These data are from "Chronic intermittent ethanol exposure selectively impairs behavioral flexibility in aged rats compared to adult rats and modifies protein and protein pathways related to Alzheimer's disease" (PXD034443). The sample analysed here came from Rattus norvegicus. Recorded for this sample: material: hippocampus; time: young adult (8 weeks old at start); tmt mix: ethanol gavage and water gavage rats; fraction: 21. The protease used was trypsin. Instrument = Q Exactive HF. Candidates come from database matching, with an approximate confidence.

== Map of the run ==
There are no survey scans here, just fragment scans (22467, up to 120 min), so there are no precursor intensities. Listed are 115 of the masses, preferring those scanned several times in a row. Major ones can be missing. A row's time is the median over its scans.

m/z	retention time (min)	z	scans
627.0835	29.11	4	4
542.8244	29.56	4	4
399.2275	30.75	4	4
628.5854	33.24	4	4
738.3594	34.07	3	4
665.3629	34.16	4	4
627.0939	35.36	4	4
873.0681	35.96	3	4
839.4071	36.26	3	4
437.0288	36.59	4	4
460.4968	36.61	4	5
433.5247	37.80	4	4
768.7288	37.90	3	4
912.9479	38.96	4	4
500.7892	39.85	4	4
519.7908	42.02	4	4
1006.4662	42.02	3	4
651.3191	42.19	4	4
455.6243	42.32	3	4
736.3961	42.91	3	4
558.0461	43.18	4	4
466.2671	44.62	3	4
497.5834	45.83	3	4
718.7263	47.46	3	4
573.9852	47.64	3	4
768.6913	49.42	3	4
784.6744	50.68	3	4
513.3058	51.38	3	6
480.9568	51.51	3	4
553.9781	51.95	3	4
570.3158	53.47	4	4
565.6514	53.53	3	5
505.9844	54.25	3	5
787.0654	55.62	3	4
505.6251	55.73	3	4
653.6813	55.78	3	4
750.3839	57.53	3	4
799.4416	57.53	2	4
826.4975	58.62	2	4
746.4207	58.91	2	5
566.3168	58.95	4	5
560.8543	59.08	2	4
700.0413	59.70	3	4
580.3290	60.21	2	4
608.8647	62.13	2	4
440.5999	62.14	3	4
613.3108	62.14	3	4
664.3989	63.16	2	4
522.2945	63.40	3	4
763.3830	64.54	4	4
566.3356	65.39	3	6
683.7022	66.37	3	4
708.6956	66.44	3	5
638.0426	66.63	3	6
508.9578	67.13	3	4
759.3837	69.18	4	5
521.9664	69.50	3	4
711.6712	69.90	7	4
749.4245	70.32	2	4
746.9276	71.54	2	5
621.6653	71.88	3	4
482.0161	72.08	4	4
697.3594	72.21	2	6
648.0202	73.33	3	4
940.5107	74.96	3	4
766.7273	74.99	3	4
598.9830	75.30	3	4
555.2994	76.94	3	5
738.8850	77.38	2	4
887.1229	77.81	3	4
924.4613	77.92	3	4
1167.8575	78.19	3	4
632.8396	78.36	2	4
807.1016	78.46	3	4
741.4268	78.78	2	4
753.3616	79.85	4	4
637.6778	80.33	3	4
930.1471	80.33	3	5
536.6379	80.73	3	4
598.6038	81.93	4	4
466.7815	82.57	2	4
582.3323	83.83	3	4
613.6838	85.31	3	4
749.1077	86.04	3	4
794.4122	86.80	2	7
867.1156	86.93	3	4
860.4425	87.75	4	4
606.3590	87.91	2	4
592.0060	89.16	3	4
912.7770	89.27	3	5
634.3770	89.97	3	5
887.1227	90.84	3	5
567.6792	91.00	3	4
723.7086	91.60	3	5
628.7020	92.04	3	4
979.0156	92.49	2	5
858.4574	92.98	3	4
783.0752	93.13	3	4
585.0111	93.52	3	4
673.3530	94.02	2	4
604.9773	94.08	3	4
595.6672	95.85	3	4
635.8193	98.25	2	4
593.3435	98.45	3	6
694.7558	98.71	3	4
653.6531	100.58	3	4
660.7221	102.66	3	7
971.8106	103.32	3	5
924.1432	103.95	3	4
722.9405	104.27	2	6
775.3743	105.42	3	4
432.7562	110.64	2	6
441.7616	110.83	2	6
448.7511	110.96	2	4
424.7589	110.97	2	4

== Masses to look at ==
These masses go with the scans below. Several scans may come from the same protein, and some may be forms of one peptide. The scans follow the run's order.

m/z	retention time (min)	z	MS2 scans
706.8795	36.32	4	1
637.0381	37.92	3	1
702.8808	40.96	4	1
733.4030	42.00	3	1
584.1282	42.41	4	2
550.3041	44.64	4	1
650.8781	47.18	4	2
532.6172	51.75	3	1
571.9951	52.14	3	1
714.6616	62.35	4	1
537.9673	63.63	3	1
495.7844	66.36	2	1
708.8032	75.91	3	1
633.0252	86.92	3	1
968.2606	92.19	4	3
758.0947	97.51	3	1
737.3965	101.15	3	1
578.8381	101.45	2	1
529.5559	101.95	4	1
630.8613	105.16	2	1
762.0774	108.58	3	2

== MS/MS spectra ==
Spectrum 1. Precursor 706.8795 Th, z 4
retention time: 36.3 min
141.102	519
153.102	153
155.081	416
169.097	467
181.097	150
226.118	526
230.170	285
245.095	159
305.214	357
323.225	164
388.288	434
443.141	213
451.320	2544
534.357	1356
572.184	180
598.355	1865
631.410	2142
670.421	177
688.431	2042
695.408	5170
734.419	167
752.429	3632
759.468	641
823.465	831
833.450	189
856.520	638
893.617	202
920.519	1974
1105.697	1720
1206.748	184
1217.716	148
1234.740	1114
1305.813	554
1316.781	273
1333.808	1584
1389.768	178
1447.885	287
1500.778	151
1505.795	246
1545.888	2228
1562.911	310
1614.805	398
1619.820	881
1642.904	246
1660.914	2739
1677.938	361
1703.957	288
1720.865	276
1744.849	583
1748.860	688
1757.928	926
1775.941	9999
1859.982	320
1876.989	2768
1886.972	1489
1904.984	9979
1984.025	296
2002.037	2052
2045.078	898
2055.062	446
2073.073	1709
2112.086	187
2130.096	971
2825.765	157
Potential peptides:
* (tmtpro)-K(tmtpro)RPDEVPDDDEPAGPM(ox)K(tmtpro) (99%)
Protein: Isoform 1 of Neuroplastin (Nptn, P97546-1) (or a close relative)
Assignments: 1775.941 = b10, 1904.984 = b11, 695.408 = y3, 752.429 = y4, 1876.989 = a11, 1660.914 = b9, 451.320 = y1, 1545.888 = b8, 631.410 = y3-CH4SO, 2002.037 = b12, 688.431 = y4-CH4SO, 920.519 = y6, 598.355 = y2, 1105.697 = b4, 2073.073 = b13, 1333.808 = b6, 1886.972 = b11-H2O, 534.357 = y2-CH4SO, 1234.740 = b5, 2130.096 = b14, 1757.928 = b10-H2O, 2045.078 = a13, 823.465 = y5, 759.468 = y5-CH4SO, 856.520 = y6-CH4SO, 1305.813 = a6, 226.118 = internal PAG, 141.102 = internal PA-CO, 169.097 = internal PA, 2055.062 = b13-H2O, 155.081 = internal GP, 305.214 = tag ion, 1984.025 = b12-H2O, 1316.781 = b6-NH3, 1642.904 = b9-H2O, 443.141 = internal PDDD, 893.617 = b2, 2112.086 = b14-H2O, 1206.748 = a5, 572.184 = internal PDDDE, 734.419 = y4-H2O, 245.095 = internal PM(ox), 1217.716 = b5-NH3

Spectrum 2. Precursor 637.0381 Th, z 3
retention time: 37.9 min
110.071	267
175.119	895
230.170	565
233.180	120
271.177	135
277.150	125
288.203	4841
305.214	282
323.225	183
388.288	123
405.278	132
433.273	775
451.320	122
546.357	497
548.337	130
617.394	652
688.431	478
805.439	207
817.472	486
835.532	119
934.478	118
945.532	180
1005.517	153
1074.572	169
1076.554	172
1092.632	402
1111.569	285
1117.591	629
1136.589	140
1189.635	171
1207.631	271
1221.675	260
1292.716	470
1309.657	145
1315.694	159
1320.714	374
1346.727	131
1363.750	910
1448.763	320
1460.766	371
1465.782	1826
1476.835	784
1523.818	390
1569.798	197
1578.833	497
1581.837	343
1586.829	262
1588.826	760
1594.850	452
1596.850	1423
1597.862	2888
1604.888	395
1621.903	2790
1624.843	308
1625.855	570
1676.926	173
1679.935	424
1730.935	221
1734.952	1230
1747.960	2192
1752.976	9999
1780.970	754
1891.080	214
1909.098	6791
Potential peptides:
* (tmtpro)-QLAAEQEK(tmtpro)DIR (99%)
Protein: Electron transfer flavoprotein-ubiquinone oxidoreductase, mitochondrial (Etfdh, Q6UPE1)
Assignments: 1909.098 = parent, 288.203 = y2, 1621.903 = b9, 1363.750 = y9, 175.119 = y1, 1476.835 = y10, 433.273 = b1, 617.394 = b3, 546.357 = b2, 817.472 = b5, 688.431 = b4, 1292.716 = y8, 1092.632 = y6, 1604.888 = b9-NH3, 305.214 = tag ion, 1221.675 = y7, 805.439 = internal QEK(tmtpro)D, 945.532 = b6, 1074.572 = b7, 271.177 = y2-NH3, 405.278 = a1, 1346.727 = y9-NH3, 835.532 = y4

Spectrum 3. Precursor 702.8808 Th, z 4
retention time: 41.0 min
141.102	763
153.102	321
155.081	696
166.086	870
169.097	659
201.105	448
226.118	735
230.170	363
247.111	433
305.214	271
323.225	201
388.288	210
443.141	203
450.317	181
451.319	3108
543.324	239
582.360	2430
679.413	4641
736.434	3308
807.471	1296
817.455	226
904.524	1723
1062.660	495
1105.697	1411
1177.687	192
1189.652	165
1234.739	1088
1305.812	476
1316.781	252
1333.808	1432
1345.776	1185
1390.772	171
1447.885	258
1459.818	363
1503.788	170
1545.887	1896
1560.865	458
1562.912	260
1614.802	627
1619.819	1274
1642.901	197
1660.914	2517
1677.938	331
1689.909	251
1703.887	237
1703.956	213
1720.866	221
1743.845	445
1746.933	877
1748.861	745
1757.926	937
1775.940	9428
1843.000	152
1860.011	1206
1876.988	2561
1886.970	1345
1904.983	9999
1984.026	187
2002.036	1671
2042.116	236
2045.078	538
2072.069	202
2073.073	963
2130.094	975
Compared with scan 1, the neutral mass is about 15.99 Da lighter. Shared peaks include that scan's b8, b9, b10, b11, b12, b13, b14 and y1. Moved by the same mass: scan 1's y2 to 582.360, y3 to 679.413, y4 to 736.434, y5 to 807.471, y6 to 904.524.
Potential peptides:
* (tmtpro)-K(tmtpro)RPDEVPDDDEPAGPMK(tmtpro) (99%)
Protein: Isoform 1 of Neuroplastin (Nptn, P97546-1) (or a close relative)
Assignments: 1904.983 = b11, 1775.940 = b10, 679.413 = y3, 736.434 = y4, 451.319 = y1, 1876.988 = a11, 1660.914 = b9, 582.360 = y2, 1545.887 = b8, 904.524 = y6, 2002.036 = b12, 1333.808 = b6, 1105.697 = b4, 1886.970 = b11-H2O, 807.471 = y5, 1234.739 = b5, 2130.094 = b14, 2073.073 = b13, 1757.926 = b10-H2O, 141.102 = internal PA-CO, 226.118 = internal PAG, 155.081 = internal GP, 169.097 = internal PA, 2045.078 = a13, 1305.812 = a6, 305.214 = tag ion, 1316.781 = b6-NH3, 443.141 = internal PDDD, 1642.901 = b9-H2O, 1984.026 = b12-H2O

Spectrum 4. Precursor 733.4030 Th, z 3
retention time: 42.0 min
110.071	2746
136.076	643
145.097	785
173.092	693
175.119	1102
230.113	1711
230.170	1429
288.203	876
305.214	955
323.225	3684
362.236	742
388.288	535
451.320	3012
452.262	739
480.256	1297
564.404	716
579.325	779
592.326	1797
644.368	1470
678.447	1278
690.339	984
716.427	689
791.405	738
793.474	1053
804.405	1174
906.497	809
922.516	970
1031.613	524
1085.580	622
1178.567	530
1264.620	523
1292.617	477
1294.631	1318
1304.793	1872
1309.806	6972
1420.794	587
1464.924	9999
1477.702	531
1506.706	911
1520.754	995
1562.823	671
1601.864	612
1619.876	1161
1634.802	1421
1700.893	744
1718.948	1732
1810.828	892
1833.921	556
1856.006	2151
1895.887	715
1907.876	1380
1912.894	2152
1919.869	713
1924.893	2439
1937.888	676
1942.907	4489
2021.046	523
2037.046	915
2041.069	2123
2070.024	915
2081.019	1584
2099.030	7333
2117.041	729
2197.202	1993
Potential peptides:
* (tmtpro)-TAGLHVTEYEDNLK(tmtpro) (90%)
Protein: Electron transfer flavoprotein-ubiquinone oxidoreductase, mitochondrial (Etfdh, Q6UPE1)
Assignments: 451.320 = y1, 110.071 = Imm-H, 1634.802 = b12, 678.447 = y3, 793.474 = y4, 1520.754 = b11, 922.516 = y5, 305.214 = tag ion, 564.404 = y2, 136.076 = Imm-Y, 1085.580 = y6

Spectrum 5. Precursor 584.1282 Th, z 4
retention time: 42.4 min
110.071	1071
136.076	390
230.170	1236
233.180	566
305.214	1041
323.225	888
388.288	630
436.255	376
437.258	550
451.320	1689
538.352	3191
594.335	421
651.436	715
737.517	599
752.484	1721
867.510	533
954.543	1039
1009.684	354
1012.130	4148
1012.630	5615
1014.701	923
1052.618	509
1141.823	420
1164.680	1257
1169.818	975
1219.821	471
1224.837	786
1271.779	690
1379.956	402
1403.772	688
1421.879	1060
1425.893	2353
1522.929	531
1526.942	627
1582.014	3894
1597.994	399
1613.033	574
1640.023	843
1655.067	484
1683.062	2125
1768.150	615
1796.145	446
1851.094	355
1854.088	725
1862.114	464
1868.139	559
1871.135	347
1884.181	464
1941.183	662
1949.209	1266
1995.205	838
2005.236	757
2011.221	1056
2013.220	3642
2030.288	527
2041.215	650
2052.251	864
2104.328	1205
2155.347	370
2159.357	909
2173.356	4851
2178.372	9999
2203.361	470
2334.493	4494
Potential peptides:
* (tmtpro)-K(tmtpro)K(tmtpro)PISDTISK(tmtpro) (99%)
Protein: Formin 2 (Fmn2, A0A8I6AUE2)
Assignments: 1582.014 = b6, 538.352 = y2, 1683.062 = b7, 752.484 = y4, 451.320 = y1, 1164.680 = y8, 305.214 = tag ion, 954.543 = y6, 1169.818 = b2, 651.436 = y3, 1768.150 = a8, 737.517 = b1, 867.510 = y5, 1655.067 = a7, 1796.145 = b8, 1141.823 = a2, 1379.956 = b4

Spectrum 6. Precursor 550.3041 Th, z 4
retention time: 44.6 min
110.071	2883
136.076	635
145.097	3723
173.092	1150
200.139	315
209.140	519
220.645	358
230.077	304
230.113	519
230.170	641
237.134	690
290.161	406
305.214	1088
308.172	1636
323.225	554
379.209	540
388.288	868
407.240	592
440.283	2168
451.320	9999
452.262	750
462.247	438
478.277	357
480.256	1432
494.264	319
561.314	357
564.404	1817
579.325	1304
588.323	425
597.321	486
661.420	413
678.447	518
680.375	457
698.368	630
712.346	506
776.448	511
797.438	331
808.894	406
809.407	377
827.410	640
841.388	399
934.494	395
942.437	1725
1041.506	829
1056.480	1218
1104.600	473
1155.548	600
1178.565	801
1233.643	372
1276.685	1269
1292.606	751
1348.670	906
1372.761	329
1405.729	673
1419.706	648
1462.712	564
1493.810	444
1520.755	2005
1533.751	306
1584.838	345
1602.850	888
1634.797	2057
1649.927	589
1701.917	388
Same neutral mass as scan 4, at another charge, but 3 min later. Recurring here: scan 4's b11, b12, y1, y2 and y3.
Potential peptides:
* (tmtpro)-TAGLHVTEYEDNLK(tmtpro) (90%)
Protein: Electron transfer flavoprotein-ubiquinone oxidoreductase, mitochondrial (Etfdh, Q6UPE1)
Assignments: 451.320 = y1, 110.071 = Imm-H, 1634.797 = b12, 1520.755 = b11, 564.404 = y2, 308.172 = internal GLH, 1276.685 = b9, 305.214 = tag ion, 1405.729 = b10, 136.076 = Imm-Y, 407.240 = internal GLHV, 379.209 = internal AGLH, 678.447 = y3, 776.448 = y4-NH3, 661.420 = y3-NH3, 808.894 = b12-H2O^2

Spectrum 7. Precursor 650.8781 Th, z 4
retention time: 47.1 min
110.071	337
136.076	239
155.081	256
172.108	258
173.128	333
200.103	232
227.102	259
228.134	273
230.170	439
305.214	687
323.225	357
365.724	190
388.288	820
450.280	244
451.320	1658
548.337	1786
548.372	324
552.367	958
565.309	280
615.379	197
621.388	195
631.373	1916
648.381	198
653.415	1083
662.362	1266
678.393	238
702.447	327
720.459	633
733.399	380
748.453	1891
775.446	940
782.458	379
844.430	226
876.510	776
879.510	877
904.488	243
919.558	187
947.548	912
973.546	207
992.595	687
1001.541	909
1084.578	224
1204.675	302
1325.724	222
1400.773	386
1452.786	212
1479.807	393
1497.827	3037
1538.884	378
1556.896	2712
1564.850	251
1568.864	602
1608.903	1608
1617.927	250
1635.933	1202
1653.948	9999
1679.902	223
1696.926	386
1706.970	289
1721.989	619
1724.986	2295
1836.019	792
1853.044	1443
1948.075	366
Potential peptides:
* K(tmtpro)DTVQAPPVRPDLPETTK(tmtpro) (75%)
* (tmtpro)-KDTVQAPPVRPDLPETTK(tmtpro) (25%)
These differ only in where the modification sits.
Protein: Formin 2 (Fmn2, A0A8I6AUE2)
Assignments under the best match: 1653.948 = y12, 1556.896 = y11, 1724.986 = y13, 631.373 = b3-H2O, 748.453 = b4, 548.337 = b2, 451.320 = y1, 1608.903 = b12, 1853.044 = y14, 662.362 = internal PPVRPD, 1635.933 = y12-H2O, 653.415 = y3, 552.367 = y2, 947.548 = b6, 879.510 = y5, 1836.019 = y14-NH3, 876.510 = b5, 992.595 = y6, 305.214 = tag ion, 720.459 = a4, 1721.989 = b13, 782.458 = y4, 1538.884 = y11-H2O, 1948.075 = b15, 1204.675 = y8, 1706.970 = y13-H2O, 565.309 = internal PVRPD, 228.134 = internal VQ, 227.102 = internal PE, 172.108 = internal QA-CO, 450.280 = internal PPVR, 678.393 = internal PVRPDL, 200.103 = internal QA, 621.388 = a3, 365.724 = b4-H2O^2, 919.558 = a6

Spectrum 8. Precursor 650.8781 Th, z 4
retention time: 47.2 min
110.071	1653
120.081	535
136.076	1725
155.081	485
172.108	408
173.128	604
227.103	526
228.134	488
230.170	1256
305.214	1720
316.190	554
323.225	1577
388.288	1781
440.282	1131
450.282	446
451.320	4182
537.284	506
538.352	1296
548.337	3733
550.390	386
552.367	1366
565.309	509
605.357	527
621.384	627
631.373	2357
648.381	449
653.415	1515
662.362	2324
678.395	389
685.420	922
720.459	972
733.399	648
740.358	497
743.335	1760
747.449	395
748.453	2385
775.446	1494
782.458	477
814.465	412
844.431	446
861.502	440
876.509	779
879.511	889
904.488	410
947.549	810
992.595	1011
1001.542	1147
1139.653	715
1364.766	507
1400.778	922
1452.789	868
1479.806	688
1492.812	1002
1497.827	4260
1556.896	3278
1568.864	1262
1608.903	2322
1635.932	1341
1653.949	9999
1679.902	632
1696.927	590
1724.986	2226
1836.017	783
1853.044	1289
Potential peptides:
* K(tmtpro)DTVQAPPVRPDLPETTK(tmtpro) (85%)
* (tmtpro)-KDTVQAPPVRPDLPETTK(tmtpro) (15%)
These differ only in where the modification sits.
Protein: Formin 2 (Fmn2, A0A8I6AUE2)
Assignments under the best match: 1653.949 = y12, 451.320 = y1, 548.337 = b2, 1556.896 = y11, 748.453 = b4, 631.373 = b3-H2O, 662.362 = internal PPVRPD, 1608.903 = b12, 1724.986 = y13, 305.214 = tag ion, 653.415 = y3, 552.367 = y2, 1635.932 = y12-H2O, 1853.044 = y14, 992.595 = y6, 720.459 = a4, 879.511 = y5, 947.549 = b6, 1836.017 = y14-NH3, 876.509 = b5, 621.384 = a3, 316.190 = b3-H2O^2, 227.103 = internal PE, 565.309 = internal PVRPD, 228.134 = internal VQ, 782.458 = y4, 450.282 = internal PPVR, 861.502 = b13^2, 747.449 = b11^2, 678.395 = internal PVRPDL

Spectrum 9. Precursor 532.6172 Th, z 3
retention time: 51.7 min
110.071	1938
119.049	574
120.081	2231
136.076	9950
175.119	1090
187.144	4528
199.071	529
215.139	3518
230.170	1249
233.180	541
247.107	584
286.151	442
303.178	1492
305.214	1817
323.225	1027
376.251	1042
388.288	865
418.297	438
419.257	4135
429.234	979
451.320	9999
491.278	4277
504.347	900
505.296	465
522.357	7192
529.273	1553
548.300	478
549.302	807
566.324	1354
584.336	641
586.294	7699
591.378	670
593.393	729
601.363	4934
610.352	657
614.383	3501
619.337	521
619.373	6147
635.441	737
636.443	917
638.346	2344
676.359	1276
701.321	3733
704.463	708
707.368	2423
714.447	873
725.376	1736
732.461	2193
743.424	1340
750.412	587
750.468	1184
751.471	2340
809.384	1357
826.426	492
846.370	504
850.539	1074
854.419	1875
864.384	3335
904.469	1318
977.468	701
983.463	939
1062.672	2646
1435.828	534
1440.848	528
Potential peptides:
* (tmtpro)-NLSIYDGPEQR (99%)
Protein: Electron transfer flavoprotein-ubiquinone oxidoreductase, mitochondrial (Etfdh, Q6UPE1)
Assignments: 136.076 = Imm-Y, 586.294 = y5, 619.373 = b3, 601.363 = b3-H2O, 419.257 = b1, 701.321 = y6, 864.384 = y7, 732.461 = b4, 305.214 = tag ion, 529.273 = y4, 303.178 = y2, 175.119 = y1, 504.347 = a2, 714.447 = b4-H2O, 704.463 = a4, 977.468 = y8, 591.378 = a3, 846.370 = y7-H2O, 286.151 = y2-NH3

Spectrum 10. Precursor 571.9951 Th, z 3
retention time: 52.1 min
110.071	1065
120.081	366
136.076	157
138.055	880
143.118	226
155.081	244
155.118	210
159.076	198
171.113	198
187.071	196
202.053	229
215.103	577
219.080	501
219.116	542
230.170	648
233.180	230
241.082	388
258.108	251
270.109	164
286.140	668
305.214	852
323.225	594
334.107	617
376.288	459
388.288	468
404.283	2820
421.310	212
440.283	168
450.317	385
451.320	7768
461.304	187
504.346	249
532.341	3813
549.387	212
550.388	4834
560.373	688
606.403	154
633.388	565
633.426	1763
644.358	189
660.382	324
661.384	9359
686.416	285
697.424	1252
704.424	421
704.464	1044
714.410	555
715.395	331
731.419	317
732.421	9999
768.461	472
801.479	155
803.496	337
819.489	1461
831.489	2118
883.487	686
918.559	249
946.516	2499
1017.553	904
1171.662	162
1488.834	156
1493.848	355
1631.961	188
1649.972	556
Potential peptides:
* (tmtpro)-VQEAVDAM(ox)VK(tmtpro) (99%)
Protein: Protein FAM136A (Fam136a, B0BN94)
Assignments: 732.421 = b4, 661.384 = b3, 451.320 = y1, 550.388 = y2, 532.341 = b2, 404.283 = b1, 946.516 = b6, 831.489 = b5, 633.426 = y3-CH4SO, 819.489 = y5-CH4SO, 697.424 = y3, 704.464 = y4-CH4SO, 1017.553 = b7, 305.214 = tag ion, 883.487 = y5, 286.140 = internal AVD, 334.107 = internal DAM(ox), 215.103 = internal VD, 633.388 = a3, 714.410 = b4-H2O, 219.080 = internal AM(ox), 768.461 = y4, 376.288 = a1, 704.424 = a4, 803.496 = a5, 715.395 = b4-NH3, 258.108 = internal QE, 504.346 = a2, 918.559 = y6-CH4SO, 143.118 = internal AV-CO, 171.113 = internal AV, 159.076 = internal DA-CO, 187.071 = internal DA, 644.358 = b3-NH3

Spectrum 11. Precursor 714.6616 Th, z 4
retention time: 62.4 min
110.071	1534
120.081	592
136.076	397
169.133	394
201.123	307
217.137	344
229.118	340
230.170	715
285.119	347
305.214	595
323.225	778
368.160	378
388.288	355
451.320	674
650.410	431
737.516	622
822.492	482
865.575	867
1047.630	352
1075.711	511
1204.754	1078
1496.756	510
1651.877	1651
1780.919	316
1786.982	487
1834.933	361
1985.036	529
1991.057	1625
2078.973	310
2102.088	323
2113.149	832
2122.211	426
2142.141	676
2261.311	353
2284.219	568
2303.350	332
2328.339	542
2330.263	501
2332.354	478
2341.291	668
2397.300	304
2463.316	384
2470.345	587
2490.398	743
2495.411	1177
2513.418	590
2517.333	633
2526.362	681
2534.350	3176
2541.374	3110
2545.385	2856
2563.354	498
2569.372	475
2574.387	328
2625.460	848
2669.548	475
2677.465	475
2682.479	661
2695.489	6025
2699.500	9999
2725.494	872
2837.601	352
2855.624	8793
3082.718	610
Potential peptides:
* (tmtpro)-K(tmtpro)QPIEPC(cam)RPMK(tmtpro)PLYW (75%)
Protein: Formin 2 (Fmn2, A0A8I6AUE2), if the peptide is right
Assignments: 2855.624 = parent, 1651.877 = y10, 1991.057 = y13, 1204.754 = b5, 865.575 = b2, 737.516 = b1, 305.214 = tag ion, 1075.711 = b4, 136.076 = Imm-Y, 368.160 = y2, 2261.311 = b11-NH3, 2102.088 = y14-NH3, 1780.919 = y11

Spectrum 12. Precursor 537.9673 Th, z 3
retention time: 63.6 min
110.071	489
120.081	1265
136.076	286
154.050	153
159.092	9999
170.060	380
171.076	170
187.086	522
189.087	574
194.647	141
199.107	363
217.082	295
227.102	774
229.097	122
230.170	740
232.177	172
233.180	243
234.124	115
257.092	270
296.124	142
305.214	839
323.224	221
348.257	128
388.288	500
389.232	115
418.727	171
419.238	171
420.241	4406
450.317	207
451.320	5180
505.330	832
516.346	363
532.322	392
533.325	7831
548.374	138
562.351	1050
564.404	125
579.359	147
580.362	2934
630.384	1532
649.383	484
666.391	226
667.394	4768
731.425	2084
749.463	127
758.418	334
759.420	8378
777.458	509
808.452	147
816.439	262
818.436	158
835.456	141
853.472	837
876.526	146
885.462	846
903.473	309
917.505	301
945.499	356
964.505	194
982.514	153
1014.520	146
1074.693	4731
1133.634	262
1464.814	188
Potential peptides:
* (tmtpro)-DLPEWSEK(tmtpro) (99%)
Protein: Spartin (Spart, E9PT90)
Assignments: 159.092 = Imm-W, 759.420 = b4, 533.325 = b2, 451.320 = y1, 667.394 = y3, 420.241 = b1, 580.362 = y2, 731.425 = a4, 630.384 = b3, 562.351 = y2-H2O, 305.214 = tag ion, 853.472 = y4, 505.330 = a2, 227.102 = internal PE, 189.087 = internal SE-CO, 649.383 = y3-H2O, 199.107 = internal PE-CO, 945.499 = b5, 917.505 = a5, 217.082 = internal SE, 964.505 = y5-H2O, 418.727 = y4-NH3^2, 982.514 = y5, 1014.520 = b6-H2O, 835.456 = y4-H2O

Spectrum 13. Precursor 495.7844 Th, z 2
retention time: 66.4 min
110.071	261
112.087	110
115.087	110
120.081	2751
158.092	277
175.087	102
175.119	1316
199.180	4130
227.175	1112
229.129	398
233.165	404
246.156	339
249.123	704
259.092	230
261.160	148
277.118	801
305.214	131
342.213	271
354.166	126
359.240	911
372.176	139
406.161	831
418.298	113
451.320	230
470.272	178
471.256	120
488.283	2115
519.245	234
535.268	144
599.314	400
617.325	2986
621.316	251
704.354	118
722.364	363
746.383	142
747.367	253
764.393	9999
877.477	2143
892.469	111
Potential peptides: no confident match

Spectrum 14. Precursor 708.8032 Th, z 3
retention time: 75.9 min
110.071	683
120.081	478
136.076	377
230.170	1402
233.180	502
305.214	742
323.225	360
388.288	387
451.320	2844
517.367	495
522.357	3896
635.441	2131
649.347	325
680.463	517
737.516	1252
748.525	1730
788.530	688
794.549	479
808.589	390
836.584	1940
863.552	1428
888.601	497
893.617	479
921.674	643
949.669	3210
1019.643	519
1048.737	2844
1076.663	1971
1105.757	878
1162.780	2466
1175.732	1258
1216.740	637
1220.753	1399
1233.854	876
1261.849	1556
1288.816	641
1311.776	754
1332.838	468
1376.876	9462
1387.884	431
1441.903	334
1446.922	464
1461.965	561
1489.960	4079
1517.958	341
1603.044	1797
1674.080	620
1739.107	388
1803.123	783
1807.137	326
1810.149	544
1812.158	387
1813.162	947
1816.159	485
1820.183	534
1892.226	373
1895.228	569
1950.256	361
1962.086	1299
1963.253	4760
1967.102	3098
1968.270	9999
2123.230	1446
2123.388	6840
Potential peptides:
* (tmtpro)-K(tmtpro)VIVGGVDLLAK(tmtpro) (99%)
Protein: Kinesin-like protein (Kif3a, A0A8I6AP89)
Assignments: 1376.876 = b8, 1489.960 = b9, 522.357 = y2, 949.669 = b3, 451.320 = y1, 1048.737 = b4, 1162.780 = b6, 635.441 = y3, 1076.663 = y8, 836.584 = b2, 1603.044 = b10, 748.525 = y4, 1261.849 = b7, 863.552 = y5, 1175.732 = y9, 737.516 = b1, 1105.757 = b5, 1233.854 = a7, 305.214 = tag ion, 921.674 = a3, 1288.816 = y10, 1674.080 = b11, 1461.965 = a9, 1019.643 = y7, 1387.884 = y11, 808.589 = a2

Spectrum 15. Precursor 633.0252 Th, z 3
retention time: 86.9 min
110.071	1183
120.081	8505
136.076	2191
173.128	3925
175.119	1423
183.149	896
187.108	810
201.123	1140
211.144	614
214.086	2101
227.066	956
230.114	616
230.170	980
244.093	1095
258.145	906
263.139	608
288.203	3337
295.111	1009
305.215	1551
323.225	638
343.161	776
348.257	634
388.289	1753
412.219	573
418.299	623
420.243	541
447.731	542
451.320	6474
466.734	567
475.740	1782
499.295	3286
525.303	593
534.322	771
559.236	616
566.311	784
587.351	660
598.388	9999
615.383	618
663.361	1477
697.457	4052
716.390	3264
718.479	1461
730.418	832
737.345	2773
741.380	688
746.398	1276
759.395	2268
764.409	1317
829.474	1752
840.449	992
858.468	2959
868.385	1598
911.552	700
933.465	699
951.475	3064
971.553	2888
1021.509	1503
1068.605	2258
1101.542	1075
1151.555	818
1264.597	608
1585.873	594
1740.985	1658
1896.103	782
Potential peptides:
* SIGATLTDVQDVVFK(tmtpro) (99%)
Protein: Vacuolar protein sorting 13 homolog A (Vps13a, A0A8I6A4A2)
Assignments: 598.388 = y2, 120.081 = Imm-F, 451.320 = y1, 697.457 = y3, 173.128 = a2, 759.395 = b8, 305.215 = tag ion, 201.123 = b2, 244.093 = internal QD, 1101.542 = b11, 840.449 = b9-H2O, 258.145 = b3, 343.161 = internal DVQ, 911.552 = y5, 741.380 = b8-H2O, 230.114 = internal GAT, 525.303 = b6-H2O, 412.219 = b5-H2O

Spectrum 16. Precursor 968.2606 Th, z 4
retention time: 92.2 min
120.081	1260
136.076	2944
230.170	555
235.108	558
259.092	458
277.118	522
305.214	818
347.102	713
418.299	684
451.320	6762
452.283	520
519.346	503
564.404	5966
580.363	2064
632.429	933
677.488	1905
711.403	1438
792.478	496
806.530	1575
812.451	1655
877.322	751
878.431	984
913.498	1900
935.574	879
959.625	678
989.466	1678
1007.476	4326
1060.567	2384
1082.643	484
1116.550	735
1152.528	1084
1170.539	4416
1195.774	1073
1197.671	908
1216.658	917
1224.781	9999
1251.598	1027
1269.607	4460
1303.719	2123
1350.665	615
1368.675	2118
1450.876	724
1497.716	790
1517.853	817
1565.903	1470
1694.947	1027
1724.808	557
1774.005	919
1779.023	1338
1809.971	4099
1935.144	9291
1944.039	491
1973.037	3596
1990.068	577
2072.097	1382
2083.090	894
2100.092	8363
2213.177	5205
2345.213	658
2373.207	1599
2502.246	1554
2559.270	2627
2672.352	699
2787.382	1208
Potential peptides:
* (tmtpro)-SSLSLK(tmtpro)PEDEDYQLC(cam)EGIDFEEIIK(tmtpro) (99%)
Protein: Vacuolar protein sorting 13 homolog A (Vps13a, A0A8I6A4A2)
Assignments: 1224.781 = b6, 451.320 = y1, 564.404 = y2, 1809.971 = b11, 1973.037 = b12, 136.076 = Imm-Y, 677.488 = y3, 806.530 = y4, 1565.903 = b9, 120.081 = Imm-F, 1694.947 = b10, 1197.671 = y7, 2083.090 = b13-H2O, 935.574 = y5, 305.214 = tag ion, 1450.876 = b8, 347.102 = internal C(cam)EG, 792.478 = b5, 1082.643 = y6

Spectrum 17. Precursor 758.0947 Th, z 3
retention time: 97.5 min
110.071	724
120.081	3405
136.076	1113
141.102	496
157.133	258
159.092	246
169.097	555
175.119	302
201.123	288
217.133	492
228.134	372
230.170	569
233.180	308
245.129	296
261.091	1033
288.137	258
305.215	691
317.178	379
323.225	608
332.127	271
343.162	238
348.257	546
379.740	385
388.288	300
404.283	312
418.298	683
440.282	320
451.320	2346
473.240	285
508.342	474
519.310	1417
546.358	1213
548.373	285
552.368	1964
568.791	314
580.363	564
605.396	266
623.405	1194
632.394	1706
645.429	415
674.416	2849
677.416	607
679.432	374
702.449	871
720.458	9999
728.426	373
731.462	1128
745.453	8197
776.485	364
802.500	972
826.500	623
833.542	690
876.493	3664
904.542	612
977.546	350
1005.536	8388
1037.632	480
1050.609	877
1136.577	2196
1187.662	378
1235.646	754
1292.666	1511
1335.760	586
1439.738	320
Potential peptides:
* (tmtpro)-LQQAMEMVGFLPATK(tmtpro) (99%)
Protein: Unconventional myosin-IXb (Myo9b, Q63358)
Assignments: 720.458 = y4, 1005.536 = b6, 745.453 = b4, 876.493 = b5, 120.081 = Imm-F, 674.416 = b3, 451.320 = y1, 1136.577 = b7, 552.368 = y2, 1292.666 = b9, 546.358 = b2, 623.405 = y3, 261.091 = internal ME, 702.449 = y4-H2O, 1235.646 = b8, 305.215 = tag ion, 833.542 = y5, 418.298 = b1, 169.097 = internal PA, 141.102 = internal PA-CO, 1037.632 = y7, 728.426 = b4-NH3, 977.546 = a6, 1439.738 = b10, 332.127 = internal AME, 605.396 = y3-H2O, 288.137 = internal MVG

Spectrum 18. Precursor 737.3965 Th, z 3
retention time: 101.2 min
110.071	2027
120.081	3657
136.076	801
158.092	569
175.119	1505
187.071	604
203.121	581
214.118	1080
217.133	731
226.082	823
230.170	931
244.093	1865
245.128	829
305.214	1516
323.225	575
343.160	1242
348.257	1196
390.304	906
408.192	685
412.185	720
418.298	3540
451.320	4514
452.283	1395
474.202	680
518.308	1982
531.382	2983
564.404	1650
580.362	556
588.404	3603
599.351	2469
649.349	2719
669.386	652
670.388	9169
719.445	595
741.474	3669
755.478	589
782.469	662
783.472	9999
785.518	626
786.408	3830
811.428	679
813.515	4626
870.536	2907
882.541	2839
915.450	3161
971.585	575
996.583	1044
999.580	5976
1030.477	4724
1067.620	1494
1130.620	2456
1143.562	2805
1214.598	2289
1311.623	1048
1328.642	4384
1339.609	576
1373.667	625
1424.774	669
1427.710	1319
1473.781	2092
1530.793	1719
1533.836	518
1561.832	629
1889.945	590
Potential peptides:
* (tmtpro)-FFALVNALDEHMFPVR (99%)
Protein: Dedicator of cytokinesis 7 (Dock7, A0A8I6ACL2)
Assignments: 783.472 = b4, 670.388 = b3, 1030.477 = y8, 1328.642 = y11, 786.408 = y6, 120.081 = Imm-F, 915.450 = y7, 882.541 = b5, 1143.562 = y9, 649.349 = y5, 599.351 = b2, 1214.598 = y10, 110.071 = Imm-H, 518.308 = y4, 305.214 = tag ion, 175.119 = y1, 1067.620 = b7, 452.283 = b1, 1427.710 = y12, 214.118 = internal VN, 1311.623 = y11-NH3, 996.583 = b6, 245.128 = internal FP, 217.133 = internal FP-CO, 1424.774 = b10, 1561.832 = b11, 755.478 = a4, 158.092 = y1-NH3, 1533.836 = a11

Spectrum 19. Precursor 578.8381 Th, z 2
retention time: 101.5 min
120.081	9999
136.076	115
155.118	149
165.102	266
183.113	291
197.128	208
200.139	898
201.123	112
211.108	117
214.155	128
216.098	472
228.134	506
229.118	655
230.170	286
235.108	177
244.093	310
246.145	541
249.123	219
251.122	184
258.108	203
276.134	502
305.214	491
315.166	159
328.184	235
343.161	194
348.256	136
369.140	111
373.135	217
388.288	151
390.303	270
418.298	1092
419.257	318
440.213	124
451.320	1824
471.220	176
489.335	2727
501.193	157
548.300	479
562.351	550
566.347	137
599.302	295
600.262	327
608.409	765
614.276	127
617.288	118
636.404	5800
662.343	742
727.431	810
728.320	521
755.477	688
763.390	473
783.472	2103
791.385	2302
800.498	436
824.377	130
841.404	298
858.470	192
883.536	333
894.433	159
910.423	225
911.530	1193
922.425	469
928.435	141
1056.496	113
Potential peptides:
* (tmtpro)-LAFFQLN (85%)
Protein: Vacuolar protein sorting 13 homolog A (Vps13a, A0A8I6A4A2)
Assignments: 120.081 = Imm-F, 636.404 = b3, 489.335 = b2, 783.472 = b4, 911.530 = b5, 418.298 = b1, 608.409 = a3, 755.477 = a4, 229.118 = y2-NH3, 246.145 = y2, 228.134 = y2-H2O, 276.134 = internal FQ, 305.214 = tag ion, 883.536 = a5, 390.303 = a1

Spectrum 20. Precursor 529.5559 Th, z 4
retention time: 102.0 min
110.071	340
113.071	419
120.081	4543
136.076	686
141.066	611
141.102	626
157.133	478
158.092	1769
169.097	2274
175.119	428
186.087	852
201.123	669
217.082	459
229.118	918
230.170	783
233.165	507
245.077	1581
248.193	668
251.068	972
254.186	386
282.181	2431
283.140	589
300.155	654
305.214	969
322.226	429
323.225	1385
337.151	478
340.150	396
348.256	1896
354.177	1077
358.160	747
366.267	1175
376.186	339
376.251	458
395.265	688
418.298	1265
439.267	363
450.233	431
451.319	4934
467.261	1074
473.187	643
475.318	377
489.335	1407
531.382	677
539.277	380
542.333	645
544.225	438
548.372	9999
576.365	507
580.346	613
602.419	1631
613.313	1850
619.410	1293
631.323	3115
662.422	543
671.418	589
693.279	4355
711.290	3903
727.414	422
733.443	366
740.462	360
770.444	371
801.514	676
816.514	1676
Potential peptides:
* NAPAIIFIDELDAIAPK(tmtpro) (99%)
Protein: Transitional endoplasmic reticulum ATPase (Vcp, P46462)
Assignments: 548.372 = y2, 451.319 = y1, 120.081 = Imm-F, 282.181 = internal PAI, 158.092 = a2, 619.410 = y3, 354.177 = b4, 467.261 = b5, 305.214 = tag ion, 186.087 = b2, 358.160 = internal IDE, 395.265 = internal PAII, 300.155 = internal LDA, 542.333 = internal PAIIF, 473.187 = internal DELD, 580.346 = b6, 283.140 = b3, 337.151 = b4-NH3, 450.233 = b5-NH3, 727.414 = b7, 340.150 = internal IDE-H2O, 439.267 = a5, 376.186 = internal FID

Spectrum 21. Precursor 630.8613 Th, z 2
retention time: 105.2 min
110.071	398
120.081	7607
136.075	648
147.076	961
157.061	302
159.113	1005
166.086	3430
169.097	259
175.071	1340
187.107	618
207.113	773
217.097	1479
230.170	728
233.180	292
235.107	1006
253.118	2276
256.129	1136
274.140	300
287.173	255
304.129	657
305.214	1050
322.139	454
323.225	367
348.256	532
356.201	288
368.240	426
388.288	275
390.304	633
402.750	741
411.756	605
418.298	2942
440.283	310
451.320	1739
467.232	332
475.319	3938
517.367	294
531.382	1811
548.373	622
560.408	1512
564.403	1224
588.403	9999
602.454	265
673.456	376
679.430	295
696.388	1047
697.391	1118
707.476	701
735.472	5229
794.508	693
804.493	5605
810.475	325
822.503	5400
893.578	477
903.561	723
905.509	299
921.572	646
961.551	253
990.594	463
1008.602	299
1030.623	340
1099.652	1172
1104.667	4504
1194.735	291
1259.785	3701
Potential peptides:
* (tmtpro)-LGIFSVSSF (99%)
Protein: TIAM Rac1 associated GEF 1 (Tiam1, A0ABK0LCY7)
Assignments: 588.403 = b3, 120.081 = Imm-F, 804.493 = b5-H2O, 822.503 = b5, 735.472 = b4, 475.319 = b2, 166.086 = y1, 418.298 = b1, 253.118 = y2, 560.408 = a3, 175.071 = internal SS, 256.129 = internal SVS-H2O, 305.214 = tag ion, 235.107 = y2-H2O, 159.113 = internal SV-CO, 147.076 = internal SS-CO, 903.561 = b6-H2O, 707.476 = a4, 794.508 = a5, 921.572 = b6, 390.304 = a1, 187.107 = internal SV, 893.578 = a6, 990.594 = b7-H2O, 322.139 = y3-H2O, 157.061 = internal SS-H2O, 274.140 = internal SVS, 1008.602 = b7, 169.097 = internal SV-H2O

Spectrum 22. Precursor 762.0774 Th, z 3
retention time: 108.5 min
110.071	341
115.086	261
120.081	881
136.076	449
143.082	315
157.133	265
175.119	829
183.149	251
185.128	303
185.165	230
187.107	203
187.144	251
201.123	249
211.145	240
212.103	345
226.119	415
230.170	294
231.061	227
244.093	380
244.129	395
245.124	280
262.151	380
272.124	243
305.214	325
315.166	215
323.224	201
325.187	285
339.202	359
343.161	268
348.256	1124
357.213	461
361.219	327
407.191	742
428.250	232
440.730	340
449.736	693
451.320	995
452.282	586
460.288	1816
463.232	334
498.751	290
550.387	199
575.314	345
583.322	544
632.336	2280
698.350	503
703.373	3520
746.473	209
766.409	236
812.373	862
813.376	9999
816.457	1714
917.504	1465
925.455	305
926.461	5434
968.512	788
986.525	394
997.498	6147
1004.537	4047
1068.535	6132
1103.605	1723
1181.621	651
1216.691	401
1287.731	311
Potential peptides:
* (tmtpro)-FMDDIAALVSTIAGDVVSR (99%)
Protein: Dedicator of cytokinesis 7 (Dock7, A0A8I6ACL2)
Assignments: 813.376 = b4, 997.498 = b6, 1068.535 = b7, 926.461 = b5, 1004.537 = y10, 703.373 = y7, 632.336 = y6, 460.288 = y4, 1103.605 = y11, 816.457 = y8, 917.504 = y9, 120.081 = Imm-F, 175.119 = y1, 1181.621 = b8, 452.282 = b1, 583.322 = b2, 698.350 = b3, 1216.691 = y12, 986.525 = y10-H2O, 244.093 = internal AGD, 262.151 = y2, 575.314 = y5, 361.219 = y3, 305.214 = tag ion, 143.082 = internal AA, 1287.731 = y13, 185.128 = internal IA, 245.124 = y2-NH3, 343.161 = internal AGDV, 157.133 = internal IA-CO, 115.086 = internal AA-CO, 272.124 = internal GDV, 231.061 = internal DD, 187.107 = internal VS

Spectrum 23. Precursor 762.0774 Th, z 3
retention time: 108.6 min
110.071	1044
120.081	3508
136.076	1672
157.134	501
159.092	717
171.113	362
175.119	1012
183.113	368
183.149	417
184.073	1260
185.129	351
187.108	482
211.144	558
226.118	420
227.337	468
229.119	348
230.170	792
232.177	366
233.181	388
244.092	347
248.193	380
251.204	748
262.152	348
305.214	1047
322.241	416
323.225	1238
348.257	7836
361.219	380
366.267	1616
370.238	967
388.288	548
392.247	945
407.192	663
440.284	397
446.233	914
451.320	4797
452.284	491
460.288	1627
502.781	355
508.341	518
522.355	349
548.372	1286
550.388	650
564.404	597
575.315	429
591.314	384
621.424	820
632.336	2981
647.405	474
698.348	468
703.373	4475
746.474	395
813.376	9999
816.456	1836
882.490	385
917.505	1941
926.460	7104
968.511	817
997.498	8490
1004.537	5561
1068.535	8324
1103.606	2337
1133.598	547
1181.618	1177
Same precursor as scan 22 and at about the same time. Recurring here: that scan's y4, y5, y6, y7, y8, y9, y10 and y11.
Potential peptides:
* (tmtpro)-FMDDIAALVSTIAGDVVSR (99%)
Protein: Dedicator of cytokinesis 7 (Dock7, A0A8I6ACL2)
Assignments: 813.376 = b4, 997.498 = b6, 1068.535 = b7, 926.460 = b5, 1004.537 = y10, 703.373 = y7, 120.081 = Imm-F, 632.336 = y6, 1103.606 = y11, 917.505 = y9, 816.456 = y8, 460.288 = y4, 1181.618 = b8, 305.214 = tag ion, 175.119 = y1, 157.134 = internal IA-CO, 452.284 = b1, 187.108 = internal VS, 698.348 = b3, 575.315 = y5, 361.219 = y3, 185.129 = internal IA, 229.119 = internal DI, 262.152 = y2, 244.092 = internal AGD

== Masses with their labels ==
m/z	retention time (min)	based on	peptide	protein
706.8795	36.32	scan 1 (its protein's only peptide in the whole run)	(tmtpro)-K(tmtpro)RPDEVPDDDEPAGPM(ox)K(tmtpro)	Nptn (or a close relative) (rests on one peptide)
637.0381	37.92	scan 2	(tmtpro)-QLAAEQEK(tmtpro)DIR	Etfdh
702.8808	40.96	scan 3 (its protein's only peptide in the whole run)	(tmtpro)-K(tmtpro)RPDEVPDDDEPAGPMK(tmtpro)	Nptn (or a close relative) (rests on one peptide)
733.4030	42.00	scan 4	(tmtpro)-TAGLHVTEYEDNLK(tmtpro)	Etfdh
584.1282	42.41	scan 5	(tmtpro)-K(tmtpro)K(tmtpro)PISDTISK(tmtpro)	Fmn2
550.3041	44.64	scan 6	(tmtpro)-TAGLHVTEYEDNLK(tmtpro)	Etfdh
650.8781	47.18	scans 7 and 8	K(tmtpro)DTVQAPPVRPDLPETTK(tmtpro) (site uncertain)	Fmn2
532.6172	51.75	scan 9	(tmtpro)-NLSIYDGPEQR	Etfdh
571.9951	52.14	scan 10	(tmtpro)-VQEAVDAM(ox)VK(tmtpro)	Fam136a
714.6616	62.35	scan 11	(tmtpro)-K(tmtpro)QPIEPC(cam)RPMK(tmtpro)PLYW (uncertain)	Fmn2, if the peptide is right
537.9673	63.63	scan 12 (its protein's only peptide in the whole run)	(tmtpro)-DLPEWSEK(tmtpro)	Spart (rests on one peptide)
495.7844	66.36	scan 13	unlabelled	-
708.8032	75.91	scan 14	(tmtpro)-K(tmtpro)VIVGGVDLLAK(tmtpro)	Kif3a
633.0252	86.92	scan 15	SIGATLTDVQDVVFK(tmtpro)	Vps13a
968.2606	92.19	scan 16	(tmtpro)-SSLSLK(tmtpro)PEDEDYQLC(cam)EGIDFEEIIK(tmtpro)	Vps13a
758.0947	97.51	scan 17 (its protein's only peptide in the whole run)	(tmtpro)-LQQAMEMVGFLPATK(tmtpro)	Myo9b (rests on one peptide)
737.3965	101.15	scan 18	(tmtpro)-FFALVNALDEHMFPVR	Dock7
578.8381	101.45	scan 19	(tmtpro)-LAFFQLN	Vps13a
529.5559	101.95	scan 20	NAPAIIFIDELDAIAPK(tmtpro)	Vcp
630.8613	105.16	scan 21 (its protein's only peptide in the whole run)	(tmtpro)-LGIFSVSSF	Tiam1 (rests on one peptide)
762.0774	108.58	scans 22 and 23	(tmtpro)-FMDDIAALVSTIAGDVVSR	Dock7

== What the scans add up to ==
- Scans 2, 4, 6 and 9: 3 peptides of Electron transfer flavoprotein-ubiquinone oxidoreductase, mitochondrial (Etfdh, Q6UPE1). These scans cover residues 88-98, 426-439 and 548-558 of its 616 residues.
- Scans 5, 7 and 8: 2 peptides of Formin 2 (Fmn2, A0A8I6AUE2). These scans cover residues 251-268 and 1211-1220 of its 1592 residues. Scan 11 may belong here too.
- Scans 15, 16 and 19: 3 peptides of Vacuolar protein sorting 13 homolog A (Vps13a, A0A8I6A4A2). These scans cover residues 2026-2050 and 2803-2824 of its 3167 residues.
- Scans 18, 22 and 23: 2 peptides of Dedicator of cytokinesis 7 (Dock7, A0A8I6ACL2). These scans cover residues 740-755 and 1040-1058 of its 2131 residues.